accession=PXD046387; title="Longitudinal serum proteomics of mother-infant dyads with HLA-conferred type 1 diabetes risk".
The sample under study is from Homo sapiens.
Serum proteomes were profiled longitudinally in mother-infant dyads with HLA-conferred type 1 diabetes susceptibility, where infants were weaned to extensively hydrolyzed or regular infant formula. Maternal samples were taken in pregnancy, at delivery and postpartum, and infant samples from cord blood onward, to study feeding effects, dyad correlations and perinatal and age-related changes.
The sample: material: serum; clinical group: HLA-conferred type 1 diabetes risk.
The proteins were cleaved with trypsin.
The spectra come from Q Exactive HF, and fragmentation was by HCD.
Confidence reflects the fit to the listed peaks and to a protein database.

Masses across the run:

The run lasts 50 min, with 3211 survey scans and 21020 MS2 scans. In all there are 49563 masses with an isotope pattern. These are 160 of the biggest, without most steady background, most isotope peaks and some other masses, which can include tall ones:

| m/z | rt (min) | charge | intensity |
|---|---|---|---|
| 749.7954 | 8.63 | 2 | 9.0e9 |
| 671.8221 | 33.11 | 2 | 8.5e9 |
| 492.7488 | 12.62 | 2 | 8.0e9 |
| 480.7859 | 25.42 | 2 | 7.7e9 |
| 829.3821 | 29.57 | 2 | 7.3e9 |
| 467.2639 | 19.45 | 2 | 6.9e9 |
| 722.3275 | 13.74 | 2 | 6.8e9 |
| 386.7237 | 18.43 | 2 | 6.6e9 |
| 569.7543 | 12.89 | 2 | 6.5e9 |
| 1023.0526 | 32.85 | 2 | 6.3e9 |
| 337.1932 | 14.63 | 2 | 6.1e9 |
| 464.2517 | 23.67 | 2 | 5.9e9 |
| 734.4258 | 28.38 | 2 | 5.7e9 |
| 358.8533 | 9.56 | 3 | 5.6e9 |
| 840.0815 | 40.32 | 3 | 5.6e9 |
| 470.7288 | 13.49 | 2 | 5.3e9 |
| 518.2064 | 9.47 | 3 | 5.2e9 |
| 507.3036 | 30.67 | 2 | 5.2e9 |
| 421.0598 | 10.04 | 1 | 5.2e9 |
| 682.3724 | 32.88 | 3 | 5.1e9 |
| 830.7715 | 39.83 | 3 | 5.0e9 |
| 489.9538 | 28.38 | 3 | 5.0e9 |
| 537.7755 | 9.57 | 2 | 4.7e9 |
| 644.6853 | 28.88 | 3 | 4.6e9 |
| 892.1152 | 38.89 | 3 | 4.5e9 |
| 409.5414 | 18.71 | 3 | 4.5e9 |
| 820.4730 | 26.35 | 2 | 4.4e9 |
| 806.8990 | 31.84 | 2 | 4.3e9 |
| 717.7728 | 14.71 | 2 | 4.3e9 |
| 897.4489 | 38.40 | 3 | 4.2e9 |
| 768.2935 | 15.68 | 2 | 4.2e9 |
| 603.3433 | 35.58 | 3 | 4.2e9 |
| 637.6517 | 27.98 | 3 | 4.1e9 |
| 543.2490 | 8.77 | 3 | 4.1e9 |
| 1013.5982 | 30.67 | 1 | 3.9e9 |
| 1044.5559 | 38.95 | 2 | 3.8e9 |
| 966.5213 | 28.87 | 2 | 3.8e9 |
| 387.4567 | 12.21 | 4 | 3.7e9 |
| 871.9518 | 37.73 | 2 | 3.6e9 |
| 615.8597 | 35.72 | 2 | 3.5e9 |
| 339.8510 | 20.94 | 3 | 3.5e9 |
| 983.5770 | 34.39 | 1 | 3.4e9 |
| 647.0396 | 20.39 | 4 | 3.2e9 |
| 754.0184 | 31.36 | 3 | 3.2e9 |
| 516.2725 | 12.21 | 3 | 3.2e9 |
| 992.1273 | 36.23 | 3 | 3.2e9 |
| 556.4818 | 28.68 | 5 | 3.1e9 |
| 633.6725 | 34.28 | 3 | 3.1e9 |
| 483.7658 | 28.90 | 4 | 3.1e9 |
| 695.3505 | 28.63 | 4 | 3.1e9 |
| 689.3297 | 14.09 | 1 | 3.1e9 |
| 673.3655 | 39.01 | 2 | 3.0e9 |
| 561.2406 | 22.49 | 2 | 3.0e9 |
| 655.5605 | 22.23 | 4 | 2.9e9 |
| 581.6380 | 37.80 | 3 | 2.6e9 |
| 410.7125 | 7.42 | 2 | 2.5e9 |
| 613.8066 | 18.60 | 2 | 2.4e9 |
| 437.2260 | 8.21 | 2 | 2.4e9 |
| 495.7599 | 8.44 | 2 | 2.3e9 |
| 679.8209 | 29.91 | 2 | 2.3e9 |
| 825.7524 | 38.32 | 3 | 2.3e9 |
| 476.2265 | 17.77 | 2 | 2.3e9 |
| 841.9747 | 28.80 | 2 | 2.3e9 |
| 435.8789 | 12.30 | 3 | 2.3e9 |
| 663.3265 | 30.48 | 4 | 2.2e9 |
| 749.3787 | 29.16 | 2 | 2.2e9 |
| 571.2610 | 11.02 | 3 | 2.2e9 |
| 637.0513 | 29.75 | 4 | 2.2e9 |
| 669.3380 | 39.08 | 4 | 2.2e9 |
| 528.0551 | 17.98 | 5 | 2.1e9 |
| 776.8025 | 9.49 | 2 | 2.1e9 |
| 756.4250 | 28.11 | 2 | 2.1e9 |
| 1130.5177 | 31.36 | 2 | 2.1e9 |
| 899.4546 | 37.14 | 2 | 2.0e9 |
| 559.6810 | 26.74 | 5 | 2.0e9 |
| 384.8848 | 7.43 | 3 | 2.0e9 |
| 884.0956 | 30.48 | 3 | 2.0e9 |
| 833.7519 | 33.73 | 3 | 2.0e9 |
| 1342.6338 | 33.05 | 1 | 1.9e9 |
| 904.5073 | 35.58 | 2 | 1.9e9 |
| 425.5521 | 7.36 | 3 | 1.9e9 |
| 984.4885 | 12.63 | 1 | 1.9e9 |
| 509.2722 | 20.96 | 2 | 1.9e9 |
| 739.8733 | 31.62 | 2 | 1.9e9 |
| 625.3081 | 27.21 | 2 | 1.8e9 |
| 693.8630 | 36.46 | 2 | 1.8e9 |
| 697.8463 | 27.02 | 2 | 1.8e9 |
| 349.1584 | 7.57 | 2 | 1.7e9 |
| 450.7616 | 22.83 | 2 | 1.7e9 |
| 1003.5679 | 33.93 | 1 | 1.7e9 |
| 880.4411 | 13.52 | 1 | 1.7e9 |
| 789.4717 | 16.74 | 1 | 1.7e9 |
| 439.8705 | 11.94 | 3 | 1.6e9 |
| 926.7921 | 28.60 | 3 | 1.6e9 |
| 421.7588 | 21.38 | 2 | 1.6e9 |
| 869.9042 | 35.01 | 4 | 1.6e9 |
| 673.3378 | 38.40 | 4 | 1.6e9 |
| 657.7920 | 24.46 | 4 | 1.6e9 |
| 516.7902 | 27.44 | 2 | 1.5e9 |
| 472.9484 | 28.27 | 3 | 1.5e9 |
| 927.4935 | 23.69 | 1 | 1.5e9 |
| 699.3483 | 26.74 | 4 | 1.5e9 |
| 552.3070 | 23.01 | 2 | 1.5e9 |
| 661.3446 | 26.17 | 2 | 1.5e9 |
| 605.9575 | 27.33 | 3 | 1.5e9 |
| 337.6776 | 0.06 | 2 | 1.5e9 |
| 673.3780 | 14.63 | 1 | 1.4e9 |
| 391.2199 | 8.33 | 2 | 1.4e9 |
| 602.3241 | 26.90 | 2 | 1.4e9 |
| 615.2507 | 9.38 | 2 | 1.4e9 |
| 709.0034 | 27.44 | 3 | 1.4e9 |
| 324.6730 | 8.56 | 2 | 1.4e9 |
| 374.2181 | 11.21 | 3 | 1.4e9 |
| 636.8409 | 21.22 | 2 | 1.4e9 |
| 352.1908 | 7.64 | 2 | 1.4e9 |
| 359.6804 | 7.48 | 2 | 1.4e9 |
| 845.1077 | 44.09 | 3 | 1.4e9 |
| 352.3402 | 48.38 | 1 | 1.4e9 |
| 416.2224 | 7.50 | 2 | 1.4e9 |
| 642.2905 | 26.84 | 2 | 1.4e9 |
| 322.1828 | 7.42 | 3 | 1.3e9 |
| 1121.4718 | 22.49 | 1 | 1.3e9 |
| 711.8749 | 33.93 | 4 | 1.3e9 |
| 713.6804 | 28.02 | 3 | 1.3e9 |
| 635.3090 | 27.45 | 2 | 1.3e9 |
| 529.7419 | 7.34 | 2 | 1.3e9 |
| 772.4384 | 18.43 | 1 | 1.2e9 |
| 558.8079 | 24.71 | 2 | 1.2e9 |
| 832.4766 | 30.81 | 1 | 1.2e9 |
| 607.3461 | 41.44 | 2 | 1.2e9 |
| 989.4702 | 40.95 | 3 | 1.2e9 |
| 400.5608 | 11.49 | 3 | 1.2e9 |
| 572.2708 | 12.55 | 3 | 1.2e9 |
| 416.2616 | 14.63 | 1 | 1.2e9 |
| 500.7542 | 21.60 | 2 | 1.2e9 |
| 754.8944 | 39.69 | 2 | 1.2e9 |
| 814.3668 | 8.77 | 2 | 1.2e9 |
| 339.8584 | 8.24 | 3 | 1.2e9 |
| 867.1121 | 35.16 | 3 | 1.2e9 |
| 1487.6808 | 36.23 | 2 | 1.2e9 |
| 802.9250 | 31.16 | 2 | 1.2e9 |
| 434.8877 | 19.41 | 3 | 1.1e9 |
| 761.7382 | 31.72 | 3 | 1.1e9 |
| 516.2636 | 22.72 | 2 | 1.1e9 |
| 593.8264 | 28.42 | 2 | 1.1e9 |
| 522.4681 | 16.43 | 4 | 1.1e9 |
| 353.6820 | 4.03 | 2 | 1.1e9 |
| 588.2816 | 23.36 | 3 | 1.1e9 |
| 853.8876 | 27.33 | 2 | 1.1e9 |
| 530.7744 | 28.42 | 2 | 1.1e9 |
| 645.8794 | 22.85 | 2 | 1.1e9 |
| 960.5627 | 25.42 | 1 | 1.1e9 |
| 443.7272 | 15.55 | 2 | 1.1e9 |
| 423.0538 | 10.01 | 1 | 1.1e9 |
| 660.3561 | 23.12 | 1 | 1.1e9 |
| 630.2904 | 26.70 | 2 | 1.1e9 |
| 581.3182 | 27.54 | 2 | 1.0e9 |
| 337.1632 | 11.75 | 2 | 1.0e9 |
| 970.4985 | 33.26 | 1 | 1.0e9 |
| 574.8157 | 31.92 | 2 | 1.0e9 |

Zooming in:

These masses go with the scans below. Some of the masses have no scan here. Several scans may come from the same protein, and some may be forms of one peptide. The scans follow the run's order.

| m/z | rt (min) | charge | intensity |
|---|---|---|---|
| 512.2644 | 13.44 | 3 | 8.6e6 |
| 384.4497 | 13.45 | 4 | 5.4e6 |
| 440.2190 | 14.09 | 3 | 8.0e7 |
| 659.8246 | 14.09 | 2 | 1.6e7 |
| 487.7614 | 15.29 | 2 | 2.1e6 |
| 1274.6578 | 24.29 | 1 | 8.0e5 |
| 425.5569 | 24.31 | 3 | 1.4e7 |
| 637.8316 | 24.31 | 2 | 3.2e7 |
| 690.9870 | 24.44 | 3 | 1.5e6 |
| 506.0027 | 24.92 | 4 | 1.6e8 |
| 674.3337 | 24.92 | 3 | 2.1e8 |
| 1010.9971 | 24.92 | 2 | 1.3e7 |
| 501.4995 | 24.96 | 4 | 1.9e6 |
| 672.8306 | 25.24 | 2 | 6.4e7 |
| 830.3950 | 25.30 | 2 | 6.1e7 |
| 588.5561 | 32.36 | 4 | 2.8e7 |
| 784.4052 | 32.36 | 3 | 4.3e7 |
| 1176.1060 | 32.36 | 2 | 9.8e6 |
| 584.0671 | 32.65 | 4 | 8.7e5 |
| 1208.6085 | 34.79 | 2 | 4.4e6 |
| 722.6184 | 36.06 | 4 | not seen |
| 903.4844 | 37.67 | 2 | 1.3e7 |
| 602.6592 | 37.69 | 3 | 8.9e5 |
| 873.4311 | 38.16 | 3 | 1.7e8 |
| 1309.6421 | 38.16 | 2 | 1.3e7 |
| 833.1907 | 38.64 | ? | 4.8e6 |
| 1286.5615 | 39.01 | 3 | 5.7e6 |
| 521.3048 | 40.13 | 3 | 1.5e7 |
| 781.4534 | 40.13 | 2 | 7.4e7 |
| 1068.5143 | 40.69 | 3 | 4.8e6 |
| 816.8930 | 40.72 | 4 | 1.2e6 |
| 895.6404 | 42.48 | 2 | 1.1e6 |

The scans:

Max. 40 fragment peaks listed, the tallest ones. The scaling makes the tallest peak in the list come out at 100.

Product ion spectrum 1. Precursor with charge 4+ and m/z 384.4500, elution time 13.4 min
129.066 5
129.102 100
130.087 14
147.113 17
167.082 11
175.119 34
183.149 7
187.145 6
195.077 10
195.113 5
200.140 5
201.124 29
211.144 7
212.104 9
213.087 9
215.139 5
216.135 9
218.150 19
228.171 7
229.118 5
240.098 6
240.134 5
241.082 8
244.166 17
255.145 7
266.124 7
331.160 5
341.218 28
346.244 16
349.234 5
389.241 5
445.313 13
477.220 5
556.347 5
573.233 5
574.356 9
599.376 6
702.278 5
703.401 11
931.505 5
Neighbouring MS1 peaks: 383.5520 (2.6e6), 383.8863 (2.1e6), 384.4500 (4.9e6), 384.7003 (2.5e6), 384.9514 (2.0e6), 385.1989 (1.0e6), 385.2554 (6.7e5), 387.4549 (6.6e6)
Proposed peptide: QEMSKDLEEVKAK 99%
Source protein: Apolipoprotein A-I (APOA1, P02647)
Fragment matches: [(129.102, "y1-H2O"), (130.087, "y1-NH3"), (147.113, "y1"), (200.140, "y2-H2O"), (201.124, "y2-NH3"), (218.150, "y2"), (240.098, "b2-H2O"), (241.082, "b2-NH3"), (331.160, "SKD internal"), (346.244, "y3"), (445.313, "y4"), (556.347, "y5-H2O"), (574.356, "y5"), (702.278, "b6-NH3"), (703.401, "y6"), (931.505, "y8")]

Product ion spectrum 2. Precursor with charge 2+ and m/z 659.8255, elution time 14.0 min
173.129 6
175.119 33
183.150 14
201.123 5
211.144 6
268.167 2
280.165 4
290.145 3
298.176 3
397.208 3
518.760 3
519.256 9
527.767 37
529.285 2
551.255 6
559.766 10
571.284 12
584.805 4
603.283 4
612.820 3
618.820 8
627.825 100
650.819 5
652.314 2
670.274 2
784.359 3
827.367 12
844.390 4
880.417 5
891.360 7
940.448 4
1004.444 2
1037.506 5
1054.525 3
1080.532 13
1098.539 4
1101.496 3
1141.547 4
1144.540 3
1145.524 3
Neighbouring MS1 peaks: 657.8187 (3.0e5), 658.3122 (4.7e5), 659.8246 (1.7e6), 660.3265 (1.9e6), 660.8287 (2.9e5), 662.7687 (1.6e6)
Proposed peptide: LSPLGEEM[Oxidation]RDR 99%
Source protein: Apolipoprotein A-I (APOA1, P02647)
Fragment matches: [(173.129, "a2"), (175.119, "y1"), (201.123, "b2"), (268.167, "PLG internal"), (280.165, "b3-H2O"), (290.145, "y2"), (298.176, "b3"), (397.208, "PLGE internal"), (527.767, "y9-CH4SO^2"), (529.285, "y4-CH4SO"), (551.255, "y9-NH3^2"), (559.766, "y9^2"), (571.284, "y10-CH4SO^2"), (603.283, "y10^2"), (627.825, "precursor-CH4SO^2"), (650.819, "precursor-H2O^2"), (844.390, "y7-CH4SO"), (891.360, "y7-NH3"), (1004.444, "y8-NH3"), (1054.525, "y9-CH4SO"), (1080.532, "b10-CH4SO"), (1101.496, "y9-NH3"), (1144.540, "b10")]

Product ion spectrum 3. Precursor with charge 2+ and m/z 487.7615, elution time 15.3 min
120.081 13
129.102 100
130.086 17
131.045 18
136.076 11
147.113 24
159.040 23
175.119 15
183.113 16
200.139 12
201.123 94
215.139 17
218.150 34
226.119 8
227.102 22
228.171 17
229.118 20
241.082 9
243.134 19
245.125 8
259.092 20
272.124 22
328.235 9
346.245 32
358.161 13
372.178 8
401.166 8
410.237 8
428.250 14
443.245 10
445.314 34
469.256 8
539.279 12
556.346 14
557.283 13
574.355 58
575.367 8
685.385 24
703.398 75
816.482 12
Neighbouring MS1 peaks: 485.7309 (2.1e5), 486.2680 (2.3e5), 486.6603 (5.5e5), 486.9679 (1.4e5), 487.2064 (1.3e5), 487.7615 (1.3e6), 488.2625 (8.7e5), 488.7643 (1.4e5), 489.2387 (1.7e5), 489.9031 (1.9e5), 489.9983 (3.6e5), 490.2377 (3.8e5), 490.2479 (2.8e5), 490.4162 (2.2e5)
Against scan 1, the neutral mass is about 560.26 Da lighter. Recurring here: that scan's y1, y2, y3, y4, y5 and y6.
Proposed peptide: [Carbamyl]-DLEEVKAK 90%
Source protein: Apolipoprotein A-I (APOA1, P02647)
Fragment matches: [(129.102, "y1-H2O"), (130.086, "y1-NH3"), (131.045, "a1"), (147.113, "y1"), (159.040, "b1"), (200.139, "y2-H2O"), (201.123, "y2-NH3"), (215.139, "LE-CO internal"), (218.150, "y2"), (228.171, "VK internal"), (229.118, "EV internal"), (241.082, "EE-H2O internal"), (243.134, "LE internal"), (259.092, "EE internal"), (272.124, "b2"), (328.235, "y3-H2O"), (346.245, "y3"), (358.161, "EEV internal"), (372.178, "LEE internal"), (401.166, "b3"), (428.250, "EVKA internal"), (445.314, "y4"), (556.346, "y5-H2O"), (574.355, "y5"), (685.385, "y6-H2O"), (703.398, "y6"), (816.482, "y7")]

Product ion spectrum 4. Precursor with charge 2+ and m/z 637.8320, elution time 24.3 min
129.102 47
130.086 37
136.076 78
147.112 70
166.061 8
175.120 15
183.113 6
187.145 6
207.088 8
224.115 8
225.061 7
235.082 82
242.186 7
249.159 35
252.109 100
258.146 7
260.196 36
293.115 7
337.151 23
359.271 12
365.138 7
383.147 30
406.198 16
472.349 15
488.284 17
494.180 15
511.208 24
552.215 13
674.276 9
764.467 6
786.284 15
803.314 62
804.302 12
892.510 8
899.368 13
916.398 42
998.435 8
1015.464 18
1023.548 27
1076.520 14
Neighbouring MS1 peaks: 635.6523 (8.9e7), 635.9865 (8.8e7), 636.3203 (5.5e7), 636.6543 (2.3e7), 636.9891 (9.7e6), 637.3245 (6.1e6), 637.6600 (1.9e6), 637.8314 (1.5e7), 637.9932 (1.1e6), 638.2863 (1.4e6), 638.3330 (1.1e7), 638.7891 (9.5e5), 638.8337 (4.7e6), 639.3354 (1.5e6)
Proposed peptide: NHMQYEIVIK 99%
Source protein: Inter-alpha-trypsin inhibitor heavy chain H1 (ITIH1, P19827)
Fragment matches: [(129.102, "y1-H2O"), (130.086, "y1-NH3"), (136.076, "imm Y"), (147.112, "y1"), (224.115, "a2"), (235.082, "b2-NH3"), (242.186, "y2-H2O"), (252.109, "b2"), (260.196, "y2"), (293.115, "YE internal"), (365.138, "b3-H2O"), (383.147, "b3"), (406.198, "YEI internal"), (472.349, "y4"), (494.180, "b4-NH3"), (511.208, "b4"), (552.215, "MQYE internal"), (674.276, "b5"), (786.284, "b6-NH3"), (803.314, "b6"), (892.510, "y7"), (899.368, "b7-NH3"), (916.398, "b7"), (998.435, "b8-NH3"), (1015.464, "b8"), (1023.548, "y8")]

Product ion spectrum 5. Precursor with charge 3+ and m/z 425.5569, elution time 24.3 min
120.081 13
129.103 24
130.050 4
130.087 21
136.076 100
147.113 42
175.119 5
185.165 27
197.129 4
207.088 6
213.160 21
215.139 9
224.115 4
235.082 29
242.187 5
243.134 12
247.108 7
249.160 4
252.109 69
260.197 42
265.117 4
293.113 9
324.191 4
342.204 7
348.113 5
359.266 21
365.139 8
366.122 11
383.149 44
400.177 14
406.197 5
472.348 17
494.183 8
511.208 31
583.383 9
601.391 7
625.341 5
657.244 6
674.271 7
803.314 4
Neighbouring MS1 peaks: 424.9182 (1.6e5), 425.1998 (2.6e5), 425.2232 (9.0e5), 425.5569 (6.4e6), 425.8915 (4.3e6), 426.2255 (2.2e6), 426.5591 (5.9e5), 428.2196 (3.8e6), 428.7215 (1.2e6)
Same neutral mass as scan 4, in a different charge state and at about the same time. Recurring here: scan 4's b2, b3, b4, b5, b6, y1, y2 and y4.
Proposed peptide: NHMQYEIVIK 99%
Source protein: Inter-alpha-trypsin inhibitor heavy chain H1 (ITIH1, P19827)
Fragment matches: [(129.103, "y1-H2O"), (130.087, "y1-NH3"), (136.076, "imm Y"), (147.113, "y1"), (185.165, "IV-CO internal"), (213.160, "IV internal"), (215.139, "EI-CO internal"), (224.115, "a2"), (235.082, "b2-NH3"), (242.187, "y2-H2O"), (243.134, "EI internal"), (252.109, "b2"), (260.197, "y2"), (265.117, "YE-CO internal"), (293.113, "YE internal"), (324.191, "EIV-H2O internal"), (342.204, "EIV internal"), (359.266, "y3"), (365.139, "b3-H2O"), (366.122, "b3-NH3"), (383.149, "b3"), (406.197, "YEI internal"), (472.348, "y4"), (494.183, "b4-NH3"), (511.208, "b4"), (583.383, "y5-H2O"), (601.391, "y5"), (657.244, "b5-NH3"), (674.271, "b5"), (803.314, "b6")]

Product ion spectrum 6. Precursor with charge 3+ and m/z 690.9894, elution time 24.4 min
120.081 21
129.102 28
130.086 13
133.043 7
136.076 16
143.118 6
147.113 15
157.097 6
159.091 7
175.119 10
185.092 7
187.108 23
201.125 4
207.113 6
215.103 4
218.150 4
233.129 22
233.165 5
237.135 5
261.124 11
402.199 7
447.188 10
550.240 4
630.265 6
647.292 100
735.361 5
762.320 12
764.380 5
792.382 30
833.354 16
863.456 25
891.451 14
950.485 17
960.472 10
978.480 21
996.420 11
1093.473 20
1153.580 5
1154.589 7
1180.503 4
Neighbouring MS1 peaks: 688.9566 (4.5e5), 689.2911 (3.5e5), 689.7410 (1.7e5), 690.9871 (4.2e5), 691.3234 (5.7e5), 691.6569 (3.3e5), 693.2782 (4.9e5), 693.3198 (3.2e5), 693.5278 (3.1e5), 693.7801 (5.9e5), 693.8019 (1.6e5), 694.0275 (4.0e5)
Proposed peptide: RFLC[Carbamidomethyl]TGGVSPYADPNTC[Carbamidomethyl]R 99%
Source protein: Complement factor B (CFB, P00751)
Fragment matches: [(120.081, "imm F"), (129.102, "GV-CO internal"), (133.043, "imm C(cam)"), (136.076, "imm Y"), (157.097, "GV internal"), (175.119, "y1"), (185.092, "SP internal"), (187.108, "VS internal"), (233.129, "PY-CO internal"), (261.124, "PY internal"), (447.188, "PYAD internal"), (550.240, "y4"), (630.265, "y5-NH3"), (647.292, "y5"), (735.361, "b6"), (762.320, "y6"), (792.382, "b7"), (833.354, "y7"), (863.456, "a8"), (891.451, "b8"), (950.485, "a9"), (960.472, "b9-H2O"), (978.480, "b9"), (996.420, "y8"), (1093.473, "y9"), (1180.503, "y10")]

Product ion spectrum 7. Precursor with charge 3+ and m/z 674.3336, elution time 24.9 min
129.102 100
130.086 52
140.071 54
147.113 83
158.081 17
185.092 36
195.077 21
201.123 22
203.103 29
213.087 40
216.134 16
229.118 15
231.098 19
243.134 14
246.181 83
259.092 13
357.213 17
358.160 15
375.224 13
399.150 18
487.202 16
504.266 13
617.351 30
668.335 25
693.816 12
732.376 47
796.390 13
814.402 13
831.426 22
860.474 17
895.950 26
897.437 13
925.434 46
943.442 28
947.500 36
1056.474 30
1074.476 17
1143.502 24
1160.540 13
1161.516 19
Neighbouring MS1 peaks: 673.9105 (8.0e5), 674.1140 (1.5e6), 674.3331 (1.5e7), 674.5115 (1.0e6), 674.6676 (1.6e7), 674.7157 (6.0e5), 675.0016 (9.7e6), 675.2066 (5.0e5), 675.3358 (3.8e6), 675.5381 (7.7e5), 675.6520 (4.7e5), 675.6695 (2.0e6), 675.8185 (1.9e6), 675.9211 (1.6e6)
Proposed peptide: ETEGLRQEMSKDLEEVK 99%
Source protein: Apolipoprotein A-I (APOA1, P02647)
Fragment matches: [(129.102, "y1-H2O"), (130.086, "y1-NH3"), (147.113, "y1"), (201.123, "DL-CO internal"), (203.103, "a2"), (213.087, "b2-H2O"), (216.134, "SK internal"), (229.118, "DL internal"), (231.098, "b2"), (243.134, "LE internal"), (246.181, "y2"), (259.092, "EE internal"), (357.213, "y3-H2O"), (358.160, "DLE internal"), (375.224, "y3"), (399.150, "b4-H2O"), (487.202, "DLEE internal"), (504.266, "y4"), (617.351, "y5"), (668.335, "y11^2"), (693.816, "b12-H2O^2"), (732.376, "y6"), (796.390, "b7-H2O"), (814.402, "b7"), (831.426, "y14^2"), (860.474, "y7"), (895.950, "y15^2"), (925.434, "b8-H2O"), (943.442, "b8"), (947.500, "y8"), (1056.474, "b9-H2O"), (1074.476, "b9"), (1143.502, "b10-H2O"), (1161.516, "b10")]

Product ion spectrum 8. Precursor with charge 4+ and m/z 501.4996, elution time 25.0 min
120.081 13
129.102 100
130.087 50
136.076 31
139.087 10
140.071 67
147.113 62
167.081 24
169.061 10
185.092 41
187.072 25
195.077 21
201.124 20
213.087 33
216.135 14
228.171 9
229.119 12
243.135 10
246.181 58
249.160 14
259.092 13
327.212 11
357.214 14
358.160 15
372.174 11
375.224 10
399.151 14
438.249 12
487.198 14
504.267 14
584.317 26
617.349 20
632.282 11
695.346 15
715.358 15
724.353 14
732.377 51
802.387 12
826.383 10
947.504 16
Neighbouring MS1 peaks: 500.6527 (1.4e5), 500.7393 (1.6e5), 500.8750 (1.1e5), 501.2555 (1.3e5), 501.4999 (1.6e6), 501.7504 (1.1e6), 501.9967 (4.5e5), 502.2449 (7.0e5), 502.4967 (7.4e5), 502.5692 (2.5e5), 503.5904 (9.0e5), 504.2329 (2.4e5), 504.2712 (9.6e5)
Proposed peptide: ET[Dehydrated]EGLRQEMSKDLEEVK 45%; else E[Dehydrated]TEGLRQEMSKDLEEVK 30%; else ETEGLRQE[Dehydrated]MSKDLEEVK 10%; else other 15%
Source protein: Apolipoprotein A-I (APOA1, P02647)
Fragment matches, taking the likeliest candidate: [(129.102, "y1-H2O"), (130.087, "y1-NH3"), (147.113, "y1"), (169.061, "EG-H2O internal"), (185.092, "a2"), (187.072, "EG internal"), (195.077, "b2-H2O"), (201.124, "DL-CO internal"), (213.087, "b2"), (216.135, "SK internal"), (228.171, "y2-H2O"), (229.119, "DL internal"), (243.135, "LE internal"), (246.181, "y2"), (259.092, "EE internal"), (327.212, "GLR internal"), (357.214, "y3-H2O"), (358.160, "DLE internal"), (372.174, "LEE internal"), (375.224, "y3"), (399.151, "b4"), (504.267, "y4"), (617.349, "y5"), (732.377, "y6"), (947.504, "y8")]

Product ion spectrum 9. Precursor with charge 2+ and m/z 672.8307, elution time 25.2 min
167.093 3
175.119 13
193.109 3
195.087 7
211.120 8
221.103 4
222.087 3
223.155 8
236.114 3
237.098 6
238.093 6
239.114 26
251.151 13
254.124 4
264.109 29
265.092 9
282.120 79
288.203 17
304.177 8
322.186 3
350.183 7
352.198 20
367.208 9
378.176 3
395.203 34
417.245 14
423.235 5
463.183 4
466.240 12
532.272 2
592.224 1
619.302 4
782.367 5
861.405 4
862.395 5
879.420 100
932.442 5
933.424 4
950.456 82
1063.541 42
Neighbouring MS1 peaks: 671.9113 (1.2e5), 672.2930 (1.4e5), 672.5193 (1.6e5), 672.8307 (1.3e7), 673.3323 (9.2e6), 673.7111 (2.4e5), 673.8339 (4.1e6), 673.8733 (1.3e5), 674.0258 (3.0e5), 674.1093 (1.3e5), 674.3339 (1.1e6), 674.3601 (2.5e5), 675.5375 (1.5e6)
Proposed peptide: [Carbamyl]-THLAPYSDELR 90%
Source protein: Apolipoprotein A-I (APOA1, P02647)
Fragment matches: [(175.119, "y1"), (223.155, "HL-CO internal"), (251.151, "HL internal"), (254.124, "a2"), (264.109, "b2-H2O"), (282.120, "b2"), (288.203, "y2"), (322.186, "HLA internal"), (367.208, "a3"), (395.203, "b3"), (417.245, "y3"), (463.183, "PYSD internal"), (466.240, "b4"), (532.272, "y4"), (592.224, "PYSDE internal"), (619.302, "y5"), (782.367, "y6"), (861.405, "y7-H2O"), (862.395, "y7-NH3"), (879.420, "y7"), (932.442, "y8-H2O"), (933.424, "y8-NH3"), (950.456, "y8"), (1063.541, "y9")]

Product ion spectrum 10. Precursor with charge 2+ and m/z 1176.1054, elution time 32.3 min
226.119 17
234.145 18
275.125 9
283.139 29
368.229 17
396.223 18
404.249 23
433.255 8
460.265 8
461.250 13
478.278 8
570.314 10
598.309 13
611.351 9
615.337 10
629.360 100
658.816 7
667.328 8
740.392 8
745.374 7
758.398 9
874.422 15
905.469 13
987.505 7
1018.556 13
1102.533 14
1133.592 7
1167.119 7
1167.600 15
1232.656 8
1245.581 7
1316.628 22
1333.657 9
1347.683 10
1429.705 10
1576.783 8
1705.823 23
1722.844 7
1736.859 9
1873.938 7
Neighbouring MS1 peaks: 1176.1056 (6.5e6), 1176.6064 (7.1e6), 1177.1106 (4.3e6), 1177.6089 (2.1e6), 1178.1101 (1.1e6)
Proposed peptide: QLVHHFEIDVDIFEPQGISK 99%
Source protein: Inter-alpha-trypsin inhibitor heavy chain H1 (ITIH1, P19827)
Fragment matches: [(226.119, "PQ internal"), (234.145, "y2"), (275.125, "HH internal"), (283.139, "PQG internal"), (396.223, "PQGI internal"), (404.249, "y4"), (460.265, "b4-H2O"), (461.250, "b4-NH3"), (478.278, "b4"), (598.309, "b5-NH3"), (611.351, "y6-H2O"), (615.337, "b5"), (629.360, "y6"), (658.816, "b11-NH3^2"), (667.328, "b11^2"), (740.392, "y7-H2O"), (745.374, "b6-NH3"), (758.398, "y7"), (874.422, "b7-NH3"), (905.469, "y8"), (987.505, "b8-NH3"), (1018.556, "y9"), (1102.533, "b9-NH3"), (1133.592, "y10"), (1167.119, "precursor-H2O^2"), (1167.600, "precursor-NH3^2"), (1232.656, "y11"), (1316.628, "b11-NH3"), (1333.657, "b11"), (1347.683, "y12"), (1429.705, "b12-NH3"), (1576.783, "b13-NH3"), (1705.823, "b14-NH3"), (1722.844, "b14"), (1736.859, "y15"), (1873.938, "y16")]

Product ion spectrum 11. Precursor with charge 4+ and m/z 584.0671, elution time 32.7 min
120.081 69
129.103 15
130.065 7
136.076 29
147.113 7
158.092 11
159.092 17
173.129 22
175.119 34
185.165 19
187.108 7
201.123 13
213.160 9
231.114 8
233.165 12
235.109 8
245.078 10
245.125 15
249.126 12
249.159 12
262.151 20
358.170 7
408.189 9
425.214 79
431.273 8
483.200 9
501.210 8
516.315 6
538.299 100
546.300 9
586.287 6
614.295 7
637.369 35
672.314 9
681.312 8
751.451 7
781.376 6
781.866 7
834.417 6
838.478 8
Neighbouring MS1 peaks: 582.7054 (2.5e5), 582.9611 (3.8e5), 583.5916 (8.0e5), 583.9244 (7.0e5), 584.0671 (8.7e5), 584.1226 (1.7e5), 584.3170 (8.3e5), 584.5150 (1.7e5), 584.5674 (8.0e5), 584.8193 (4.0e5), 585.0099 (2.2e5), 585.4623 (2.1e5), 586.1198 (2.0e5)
Proposed peptide: FIQVGVISWGVVDVC[Carbamidomethyl]KN[Deamidated]QKR 45%; else other 55%
Source protein: Complement factor B (CFB, P00751), if the peptide is right
Fragment matches: [(120.081, "imm F"), (158.092, "y1-NH3"), (159.092, "imm W"), (175.119, "y1"), (233.165, "a2"), (431.273, "y3"), (546.300, "y4"), (834.417, "y6")]

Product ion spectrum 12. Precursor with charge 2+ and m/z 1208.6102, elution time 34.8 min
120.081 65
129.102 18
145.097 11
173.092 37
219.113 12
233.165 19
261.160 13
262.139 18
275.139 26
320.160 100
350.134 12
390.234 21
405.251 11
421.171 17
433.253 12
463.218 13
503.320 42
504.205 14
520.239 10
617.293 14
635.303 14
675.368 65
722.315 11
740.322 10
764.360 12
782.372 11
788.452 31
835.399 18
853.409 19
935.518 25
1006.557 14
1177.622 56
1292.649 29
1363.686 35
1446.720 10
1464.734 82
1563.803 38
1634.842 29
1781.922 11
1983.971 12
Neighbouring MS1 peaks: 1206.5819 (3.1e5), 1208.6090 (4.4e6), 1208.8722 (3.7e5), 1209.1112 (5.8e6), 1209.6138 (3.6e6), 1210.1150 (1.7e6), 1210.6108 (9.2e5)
Proposed peptide: TAFISDFAVTADGNAFIGDIKDK 99%
Source protein: Inter-alpha-trypsin inhibitor heavy chain H1 (ITIH1, P19827)
Fragment matches: [(120.081, "imm F"), (129.102, "y1-H2O"), (145.097, "a2"), (173.092, "b2"), (219.113, "AF internal"), (233.165, "FI-CO internal"), (261.160, "FI internal"), (262.139, "y2"), (320.160, "b3"), (350.134, "SDF internal"), (390.234, "y3"), (421.171, "SDFA internal"), (463.218, "FISD internal"), (503.320, "y4"), (617.293, "b6-H2O"), (635.303, "b6"), (675.368, "y6"), (764.360, "b7-H2O"), (782.372, "b7"), (788.452, "y7"), (835.399, "b8-H2O"), (853.409, "b8"), (935.518, "y8"), (1006.557, "y9"), (1177.622, "y11"), (1292.649, "y12"), (1363.686, "y13"), (1446.720, "y14-H2O"), (1464.734, "y14"), (1563.803, "y15"), (1634.842, "y16"), (1781.922, "y17"), (1983.971, "y19")]

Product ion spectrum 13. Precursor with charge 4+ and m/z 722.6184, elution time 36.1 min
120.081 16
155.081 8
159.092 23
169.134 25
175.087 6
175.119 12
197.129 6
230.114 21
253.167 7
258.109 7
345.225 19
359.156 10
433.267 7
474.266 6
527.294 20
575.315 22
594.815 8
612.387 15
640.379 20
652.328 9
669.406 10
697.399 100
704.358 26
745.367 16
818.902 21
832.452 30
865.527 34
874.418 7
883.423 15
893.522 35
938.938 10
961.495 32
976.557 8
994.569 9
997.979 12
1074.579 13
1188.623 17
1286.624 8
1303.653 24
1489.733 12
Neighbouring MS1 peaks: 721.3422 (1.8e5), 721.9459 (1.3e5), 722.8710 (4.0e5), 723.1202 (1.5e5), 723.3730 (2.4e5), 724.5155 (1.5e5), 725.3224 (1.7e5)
Proposed peptide: LREQLGPVTQEFWDNLEKETEGLR 99%
Source protein: Apolipoprotein A-I (APOA1, P02647)
Fragment matches: [(120.081, "imm F"), (155.081, "GP internal"), (159.092, "imm W"), (169.134, "PV-CO internal"), (175.119, "y1"), (197.129, "PV internal"), (230.114, "TQ internal"), (253.167, "b2-NH3"), (258.109, "EQ internal"), (345.225, "y3"), (359.156, "TQE internal"), (474.266, "y4"), (527.294, "b4"), (575.315, "y5"), (594.815, "y10^2"), (612.387, "a5"), (640.379, "b5"), (652.328, "y11^2"), (669.406, "a6"), (697.399, "b6"), (704.358, "y6"), (745.367, "y12^2"), (818.902, "y13^2"), (832.452, "y7"), (865.527, "a8"), (874.418, "y14-H2O^2"), (883.423, "y14^2"), (893.522, "b8"), (938.938, "y15-NH3^2"), (961.495, "y8"), (976.557, "b9-H2O"), (994.569, "b9"), (997.979, "y16^2"), (1074.579, "y9"), (1188.623, "y10"), (1286.624, "y11-NH3"), (1303.653, "y11"), (1489.733, "y12")]

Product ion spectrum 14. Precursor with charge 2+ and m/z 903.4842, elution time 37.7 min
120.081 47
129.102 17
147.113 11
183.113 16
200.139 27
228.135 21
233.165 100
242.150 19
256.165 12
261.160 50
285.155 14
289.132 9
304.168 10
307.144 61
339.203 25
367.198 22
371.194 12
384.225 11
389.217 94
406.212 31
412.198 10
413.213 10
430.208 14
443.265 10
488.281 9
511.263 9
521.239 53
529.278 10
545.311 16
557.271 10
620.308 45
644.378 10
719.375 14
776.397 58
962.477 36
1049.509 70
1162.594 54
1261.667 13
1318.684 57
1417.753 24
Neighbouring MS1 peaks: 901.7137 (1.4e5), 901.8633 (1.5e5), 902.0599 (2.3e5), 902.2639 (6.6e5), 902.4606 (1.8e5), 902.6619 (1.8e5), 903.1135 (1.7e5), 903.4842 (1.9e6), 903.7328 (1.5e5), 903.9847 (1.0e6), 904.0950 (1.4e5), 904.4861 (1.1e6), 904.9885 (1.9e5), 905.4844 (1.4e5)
Proposed peptide: FIQVGVISWGVVDVC[Carbamidomethyl]K 99%
Source protein: Complement factor B (CFB, P00751)
Fragment matches: [(120.081, "imm F"), (129.102, "y1-H2O"), (147.113, "y1"), (200.139, "QV-CO internal"), (228.135, "QV internal"), (233.165, "a2"), (242.150, "IQ internal"), (256.165, "VGV internal"), (261.160, "b2"), (285.155, "QVG internal"), (289.132, "y2-H2O"), (307.144, "y2"), (371.194, "GVVD internal"), (384.225, "QVGV internal"), (389.217, "b3"), (406.212, "y3"), (430.208, "SWGV internal"), (521.239, "y4"), (545.311, "b5"), (620.308, "y5"), (644.378, "b6"), (719.375, "y6"), (776.397, "y7"), (962.477, "y8"), (1049.509, "y9"), (1162.594, "y10"), (1261.667, "y11"), (1318.684, "y12"), (1417.753, "y13")]

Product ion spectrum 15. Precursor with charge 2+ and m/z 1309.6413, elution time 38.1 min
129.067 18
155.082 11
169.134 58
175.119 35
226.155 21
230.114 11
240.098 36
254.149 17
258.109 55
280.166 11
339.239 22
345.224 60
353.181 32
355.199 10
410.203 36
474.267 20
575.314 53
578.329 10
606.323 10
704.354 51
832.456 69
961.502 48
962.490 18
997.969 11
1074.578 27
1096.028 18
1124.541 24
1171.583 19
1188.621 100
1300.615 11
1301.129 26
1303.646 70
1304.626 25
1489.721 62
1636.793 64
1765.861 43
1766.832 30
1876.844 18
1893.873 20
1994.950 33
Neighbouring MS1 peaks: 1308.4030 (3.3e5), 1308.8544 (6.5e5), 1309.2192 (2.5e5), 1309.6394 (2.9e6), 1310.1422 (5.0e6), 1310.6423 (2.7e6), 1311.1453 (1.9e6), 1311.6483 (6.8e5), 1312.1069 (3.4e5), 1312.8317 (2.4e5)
Against scan 13, the neutral mass is about 269.18 Da lighter. The peaks in common include that scan's y6, y7, y8, y9, y10, y11, y12 and y16^2.
Proposed peptide: EQLGPVTQEFWDNLEKETEGLR 99%
Source protein: Apolipoprotein A-I (APOA1, P02647)
Fragment matches: [(155.082, "GP internal"), (175.119, "y1"), (230.114, "a2"), (240.098, "b2-H2O"), (254.149, "GPV internal"), (258.109, "b2"), (345.224, "y3"), (353.181, "b3-H2O"), (355.199, "GPVT internal"), (410.203, "b4-H2O"), (474.267, "y4"), (575.314, "y5"), (606.323, "b6-H2O"), (704.354, "y6"), (832.456, "y7"), (961.502, "y8"), (997.969, "y16^2"), (1074.578, "y9"), (1096.028, "y18^2"), (1124.541, "y19^2"), (1171.583, "y10-NH3"), (1188.621, "y10"), (1300.615, "precursor-H2O^2"), (1301.129, "precursor-NH3^2"), (1303.646, "y11"), (1489.721, "y12"), (1636.793, "y13"), (1765.861, "y14"), (1876.844, "y15-NH3"), (1893.873, "y15"), (1994.950, "y16")]

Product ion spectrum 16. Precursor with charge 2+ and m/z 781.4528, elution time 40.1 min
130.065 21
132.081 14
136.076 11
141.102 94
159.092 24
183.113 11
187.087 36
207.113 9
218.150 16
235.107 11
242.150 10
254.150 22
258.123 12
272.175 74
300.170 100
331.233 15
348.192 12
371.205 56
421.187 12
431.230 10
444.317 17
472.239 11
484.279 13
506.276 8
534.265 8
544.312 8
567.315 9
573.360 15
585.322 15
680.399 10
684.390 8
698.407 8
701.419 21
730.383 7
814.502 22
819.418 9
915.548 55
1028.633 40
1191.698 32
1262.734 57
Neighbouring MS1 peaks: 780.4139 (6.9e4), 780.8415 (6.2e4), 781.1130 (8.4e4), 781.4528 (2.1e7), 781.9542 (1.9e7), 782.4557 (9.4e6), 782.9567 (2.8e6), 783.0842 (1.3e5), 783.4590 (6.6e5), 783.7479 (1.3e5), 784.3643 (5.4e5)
Proposed peptide: LWAYLTIQELLAK 99%
Source protein: Inter-alpha-trypsin inhibitor heavy chain H1 (ITIH1, P19827)
Fragment matches: [(136.076, "imm Y"), (159.092, "imm W"), (207.113, "AY-CO internal"), (218.150, "y2"), (235.107, "AY internal"), (242.150, "IQ internal"), (258.123, "WA internal"), (272.175, "a2"), (300.170, "b2"), (331.233, "y3"), (348.192, "AYL internal"), (371.205, "b3"), (421.187, "WAY internal"), (444.317, "y4"), (472.239, "TIQE internal"), (484.279, "IQEL internal"), (506.276, "a4"), (534.265, "b4"), (573.360, "y5"), (684.390, "y6-NH3"), (701.419, "y6"), (814.502, "y7"), (915.548, "y8"), (1028.633, "y9"), (1191.698, "y10"), (1262.734, "y11")]

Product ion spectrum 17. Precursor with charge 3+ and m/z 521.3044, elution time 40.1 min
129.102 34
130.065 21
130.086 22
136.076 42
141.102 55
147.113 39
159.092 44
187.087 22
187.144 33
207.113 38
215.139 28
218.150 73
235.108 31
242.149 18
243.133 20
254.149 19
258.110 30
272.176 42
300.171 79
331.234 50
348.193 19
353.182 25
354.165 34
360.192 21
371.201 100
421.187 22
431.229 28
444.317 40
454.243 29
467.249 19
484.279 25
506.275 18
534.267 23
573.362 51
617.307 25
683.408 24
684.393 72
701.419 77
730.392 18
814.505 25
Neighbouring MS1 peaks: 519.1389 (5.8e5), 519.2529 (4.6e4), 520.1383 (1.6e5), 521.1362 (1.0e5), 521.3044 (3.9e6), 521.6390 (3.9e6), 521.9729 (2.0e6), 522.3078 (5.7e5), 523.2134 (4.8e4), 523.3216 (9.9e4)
The same neutral mass as scan 16, in a different charge state and at about the same time. Shared peaks include that scan's b2, b4, y2, y3, y4, y5, y6 and y7.
Proposed peptide: LWAYLTIQELLAK 99%
Source protein: Inter-alpha-trypsin inhibitor heavy chain H1 (ITIH1, P19827)
Fragment matches: [(129.102, "y1-H2O"), (130.086, "y1-NH3"), (136.076, "imm Y"), (147.113, "y1"), (159.092, "imm W"), (187.144, "LT-CO internal"), (207.113, "AY-CO internal"), (215.139, "LT internal"), (218.150, "y2"), (235.108, "AY internal"), (242.149, "IQ internal"), (243.133, "EL internal"), (258.110, "QE internal"), (272.176, "a2"), (300.171, "b2"), (331.234, "y3"), (348.193, "AYL internal"), (421.187, "WAY internal"), (444.317, "y4"), (484.279, "IQEL internal"), (506.275, "a4"), (534.267, "b4"), (573.362, "y5"), (683.408, "y6-H2O"), (684.393, "y6-NH3"), (701.419, "y6"), (730.392, "b6-H2O"), (814.505, "y7")]

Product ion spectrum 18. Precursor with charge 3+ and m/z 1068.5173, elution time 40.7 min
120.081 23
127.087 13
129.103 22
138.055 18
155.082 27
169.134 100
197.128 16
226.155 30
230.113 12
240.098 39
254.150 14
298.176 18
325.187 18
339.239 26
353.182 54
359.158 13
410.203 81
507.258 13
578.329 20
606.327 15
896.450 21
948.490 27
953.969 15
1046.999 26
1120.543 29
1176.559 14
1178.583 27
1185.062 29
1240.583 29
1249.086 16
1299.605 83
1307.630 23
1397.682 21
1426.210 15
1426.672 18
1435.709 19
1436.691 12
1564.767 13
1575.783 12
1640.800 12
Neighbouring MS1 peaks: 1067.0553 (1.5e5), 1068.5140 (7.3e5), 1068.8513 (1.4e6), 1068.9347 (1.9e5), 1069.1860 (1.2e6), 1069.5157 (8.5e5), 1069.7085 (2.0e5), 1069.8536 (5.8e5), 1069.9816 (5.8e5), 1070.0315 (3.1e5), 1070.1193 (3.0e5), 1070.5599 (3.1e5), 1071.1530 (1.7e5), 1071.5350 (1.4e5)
Proposed peptide: [Glu->pyro-Glu]-EQLGPVTQEFWDNLEKETEGLRQEMSK 75%; else other 25%
Source protein: Apolipoprotein A-I (APOA1, P02647), if the peptide is right
Fragment matches: [(120.081, "imm F"), (127.087, "GP-CO internal"), (129.103, "y1-H2O"), (155.082, "GP internal"), (169.134, "PV-CO internal"), (197.128, "PV internal"), (230.113, "TQ internal"), (240.098, "b2"), (254.150, "GPV internal"), (298.176, "PVT internal"), (325.187, "a3"), (353.182, "b3"), (359.158, "TQE internal"), (410.203, "b4"), (507.258, "b5"), (578.329, "a6"), (606.327, "b6"), (896.450, "y15^2"), (948.490, "y8"), (953.969, "y16^2"), (1046.999, "y17^2"), (1120.543, "y18^2"), (1176.559, "y19-NH3^2"), (1178.583, "y10"), (1185.062, "y19^2"), (1240.583, "y20-NH3^2"), (1249.086, "y20^2"), (1299.605, "y21^2"), (1307.630, "y11"), (1397.682, "y23^2"), (1435.709, "y12"), (1564.767, "y13")]

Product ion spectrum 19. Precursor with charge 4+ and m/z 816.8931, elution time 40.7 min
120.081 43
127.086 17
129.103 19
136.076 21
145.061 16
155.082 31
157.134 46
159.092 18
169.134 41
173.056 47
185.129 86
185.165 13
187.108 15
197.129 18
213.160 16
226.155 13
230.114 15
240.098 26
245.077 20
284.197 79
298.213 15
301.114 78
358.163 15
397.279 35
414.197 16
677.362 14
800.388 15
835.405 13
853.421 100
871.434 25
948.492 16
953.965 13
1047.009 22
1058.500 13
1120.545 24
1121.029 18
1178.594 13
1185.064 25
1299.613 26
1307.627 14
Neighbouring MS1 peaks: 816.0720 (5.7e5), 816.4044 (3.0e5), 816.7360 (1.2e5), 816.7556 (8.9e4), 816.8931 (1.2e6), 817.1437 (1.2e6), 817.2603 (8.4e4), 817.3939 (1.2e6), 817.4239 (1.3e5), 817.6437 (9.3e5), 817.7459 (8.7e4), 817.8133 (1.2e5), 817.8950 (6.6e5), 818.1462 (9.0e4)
Proposed peptide: [Carbamyl]-EQLGPVTQEFWDNLEKETEGLRQEMSK 40%; else other 60%
Source protein: Apolipoprotein A-I (APOA1, P02647), if the peptide is right
Fragment matches: [(120.081, "imm F"), (129.103, "y1-H2O"), (145.061, "a1"), (159.092, "imm W"), (173.056, "b1"), (301.114, "b2"), (414.197, "b3"), (948.492, "y8"), (953.965, "y16^2"), (1047.009, "y17^2"), (1120.545, "y18^2"), (1178.594, "y10"), (1185.064, "y19^2"), (1299.613, "y21^2"), (1307.627, "y11")]

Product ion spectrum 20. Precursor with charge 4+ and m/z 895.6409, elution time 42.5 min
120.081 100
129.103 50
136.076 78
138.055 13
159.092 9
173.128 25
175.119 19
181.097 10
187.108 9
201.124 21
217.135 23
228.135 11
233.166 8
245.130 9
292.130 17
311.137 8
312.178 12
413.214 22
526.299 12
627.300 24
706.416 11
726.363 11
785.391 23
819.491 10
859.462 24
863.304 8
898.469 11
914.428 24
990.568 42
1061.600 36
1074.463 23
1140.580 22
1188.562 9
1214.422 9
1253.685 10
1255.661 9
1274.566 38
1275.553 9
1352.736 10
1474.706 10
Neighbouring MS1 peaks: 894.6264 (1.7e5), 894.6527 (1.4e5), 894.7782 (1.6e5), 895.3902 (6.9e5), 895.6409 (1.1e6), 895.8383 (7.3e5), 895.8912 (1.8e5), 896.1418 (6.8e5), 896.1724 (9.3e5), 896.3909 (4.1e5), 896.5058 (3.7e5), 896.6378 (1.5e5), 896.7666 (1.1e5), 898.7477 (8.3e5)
Proposed peptide: DM[Oxidation]ENLEDVFYQMIDESQSLSLC[Carbamidomethyl]GMVWEHR at M+2 80%; else DMENLEDVFYQM[Oxidation]IDESQSLSLC[Carbamidomethyl]GMVWEHR at M+2 10%
Source protein: Complement factor B (CFB, P00751)
Fragment matches, taking the likeliest candidate: [(120.081, "imm F"), (136.076, "imm Y"), (159.092, "imm W"), (173.128, "SL-CO internal"), (175.119, "y1"), (201.124, "SL internal"), (217.135, "MI-CO internal"), (228.135, "NL internal"), (245.130, "MI internal"), (292.130, "YQ internal"), (311.137, "FY internal"), (312.178, "y2"), (627.300, "y4"), (726.363, "y5"), (863.304, "b7"), (914.428, "y7"), (1074.463, "y8"), (1274.566, "y10"), (1474.706, "y12")]

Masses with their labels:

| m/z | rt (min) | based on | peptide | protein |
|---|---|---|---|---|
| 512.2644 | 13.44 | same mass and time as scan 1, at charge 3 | QEMSKDLEEVKAK | APOA1 |
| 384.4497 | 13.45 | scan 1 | QEMSKDLEEVKAK | APOA1 |
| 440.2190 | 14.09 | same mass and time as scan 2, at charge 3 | LSPLGEEM[Oxidation]RDR | APOA1 |
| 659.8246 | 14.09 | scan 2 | LSPLGEEM[Oxidation]RDR | APOA1 |
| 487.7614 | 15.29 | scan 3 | [Carbamyl]-DLEEVKAK | APOA1 |
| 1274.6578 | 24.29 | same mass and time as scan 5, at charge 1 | NHMQYEIVIK | ITIH1 |
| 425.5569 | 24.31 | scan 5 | NHMQYEIVIK | ITIH1 |
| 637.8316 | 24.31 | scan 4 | NHMQYEIVIK | ITIH1 |
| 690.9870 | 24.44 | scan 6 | RFLC[Carbamidomethyl]TGGVSPYADPNTC[Carbamidomethyl]R | CFB |
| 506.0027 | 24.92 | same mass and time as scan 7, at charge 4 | ETEGLRQEMSKDLEEVK | APOA1 |
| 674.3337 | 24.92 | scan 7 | ETEGLRQEMSKDLEEVK | APOA1 |
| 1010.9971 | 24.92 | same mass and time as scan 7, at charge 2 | ETEGLRQEMSKDLEEVK | APOA1 |
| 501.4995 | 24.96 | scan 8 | ET[Dehydrated]EGLRQEMSKDLEEVK (site uncertain) | APOA1 |
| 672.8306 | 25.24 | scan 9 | [Carbamyl]-THLAPYSDELR | APOA1 |
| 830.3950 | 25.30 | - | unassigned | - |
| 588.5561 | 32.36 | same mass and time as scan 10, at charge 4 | QLVHHFEIDVDIFEPQGISK | ITIH1 |
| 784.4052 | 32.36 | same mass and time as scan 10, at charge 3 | QLVHHFEIDVDIFEPQGISK | ITIH1 |
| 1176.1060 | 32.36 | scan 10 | QLVHHFEIDVDIFEPQGISK | ITIH1 |
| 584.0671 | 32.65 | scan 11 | FIQVGVISWGVVDVC[Carbamidomethyl]KN[Deamidated]QKR (only a guess) | CFB, if the peptide is right |
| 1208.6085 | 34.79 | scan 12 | TAFISDFAVTADGNAFIGDIKDK | ITIH1 |
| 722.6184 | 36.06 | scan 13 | LREQLGPVTQEFWDNLEKETEGLR | APOA1 |
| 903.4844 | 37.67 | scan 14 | FIQVGVISWGVVDVC[Carbamidomethyl]K | CFB |
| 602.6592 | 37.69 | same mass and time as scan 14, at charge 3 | FIQVGVISWGVVDVC[Carbamidomethyl]K | CFB |
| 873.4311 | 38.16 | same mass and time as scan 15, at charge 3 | EQLGPVTQEFWDNLEKETEGLR | APOA1 |
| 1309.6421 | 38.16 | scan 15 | EQLGPVTQEFWDNLEKETEGLR | APOA1 |
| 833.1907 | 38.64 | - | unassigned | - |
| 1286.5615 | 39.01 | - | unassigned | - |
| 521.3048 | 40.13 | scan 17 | LWAYLTIQELLAK | ITIH1 |
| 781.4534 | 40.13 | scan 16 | LWAYLTIQELLAK | ITIH1 |
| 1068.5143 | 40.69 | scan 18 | [Glu->pyro-Glu]-EQLGPVTQEFWDNLEKETEGLRQEMSK (uncertain) | APOA1, if the peptide is right |
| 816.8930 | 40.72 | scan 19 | [Carbamyl]-EQLGPVTQEFWDNLEKETEGLRQEMSK (only a guess) | APOA1, if the peptide is right |
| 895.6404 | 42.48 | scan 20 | DM[Oxidation]ENLEDVFYQMIDESQSLSLC[Carbamidomethyl]GMVWEHR at M+2 (site uncertain) | CFB |

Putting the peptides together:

- Scans 1, 2, 3, 7, 8, 9, 13 and 15: 7 peptides of Apolipoprotein A-I (APOA1, P02647). These scans cover residues 84-120, 165-175 and 185-195 of its 267 residues. Scans 18 and 19 may belong here too.
- Scans 4, 5, 10, 12, 16 and 17: 4 peptides of Inter-alpha-trypsin inhibitor heavy chain H1 (ITIH1, P19827). These scans cover residues 94-116, 171-180, 185-204 and 565-577 of its 911 residues.
- Scans 6, 14 and 20: 3 peptides of Complement factor B (CFB, P00751). These scans cover residues 457-485, 679-696 and 711-726 of its 764 residues. Scan 11 may belong here too.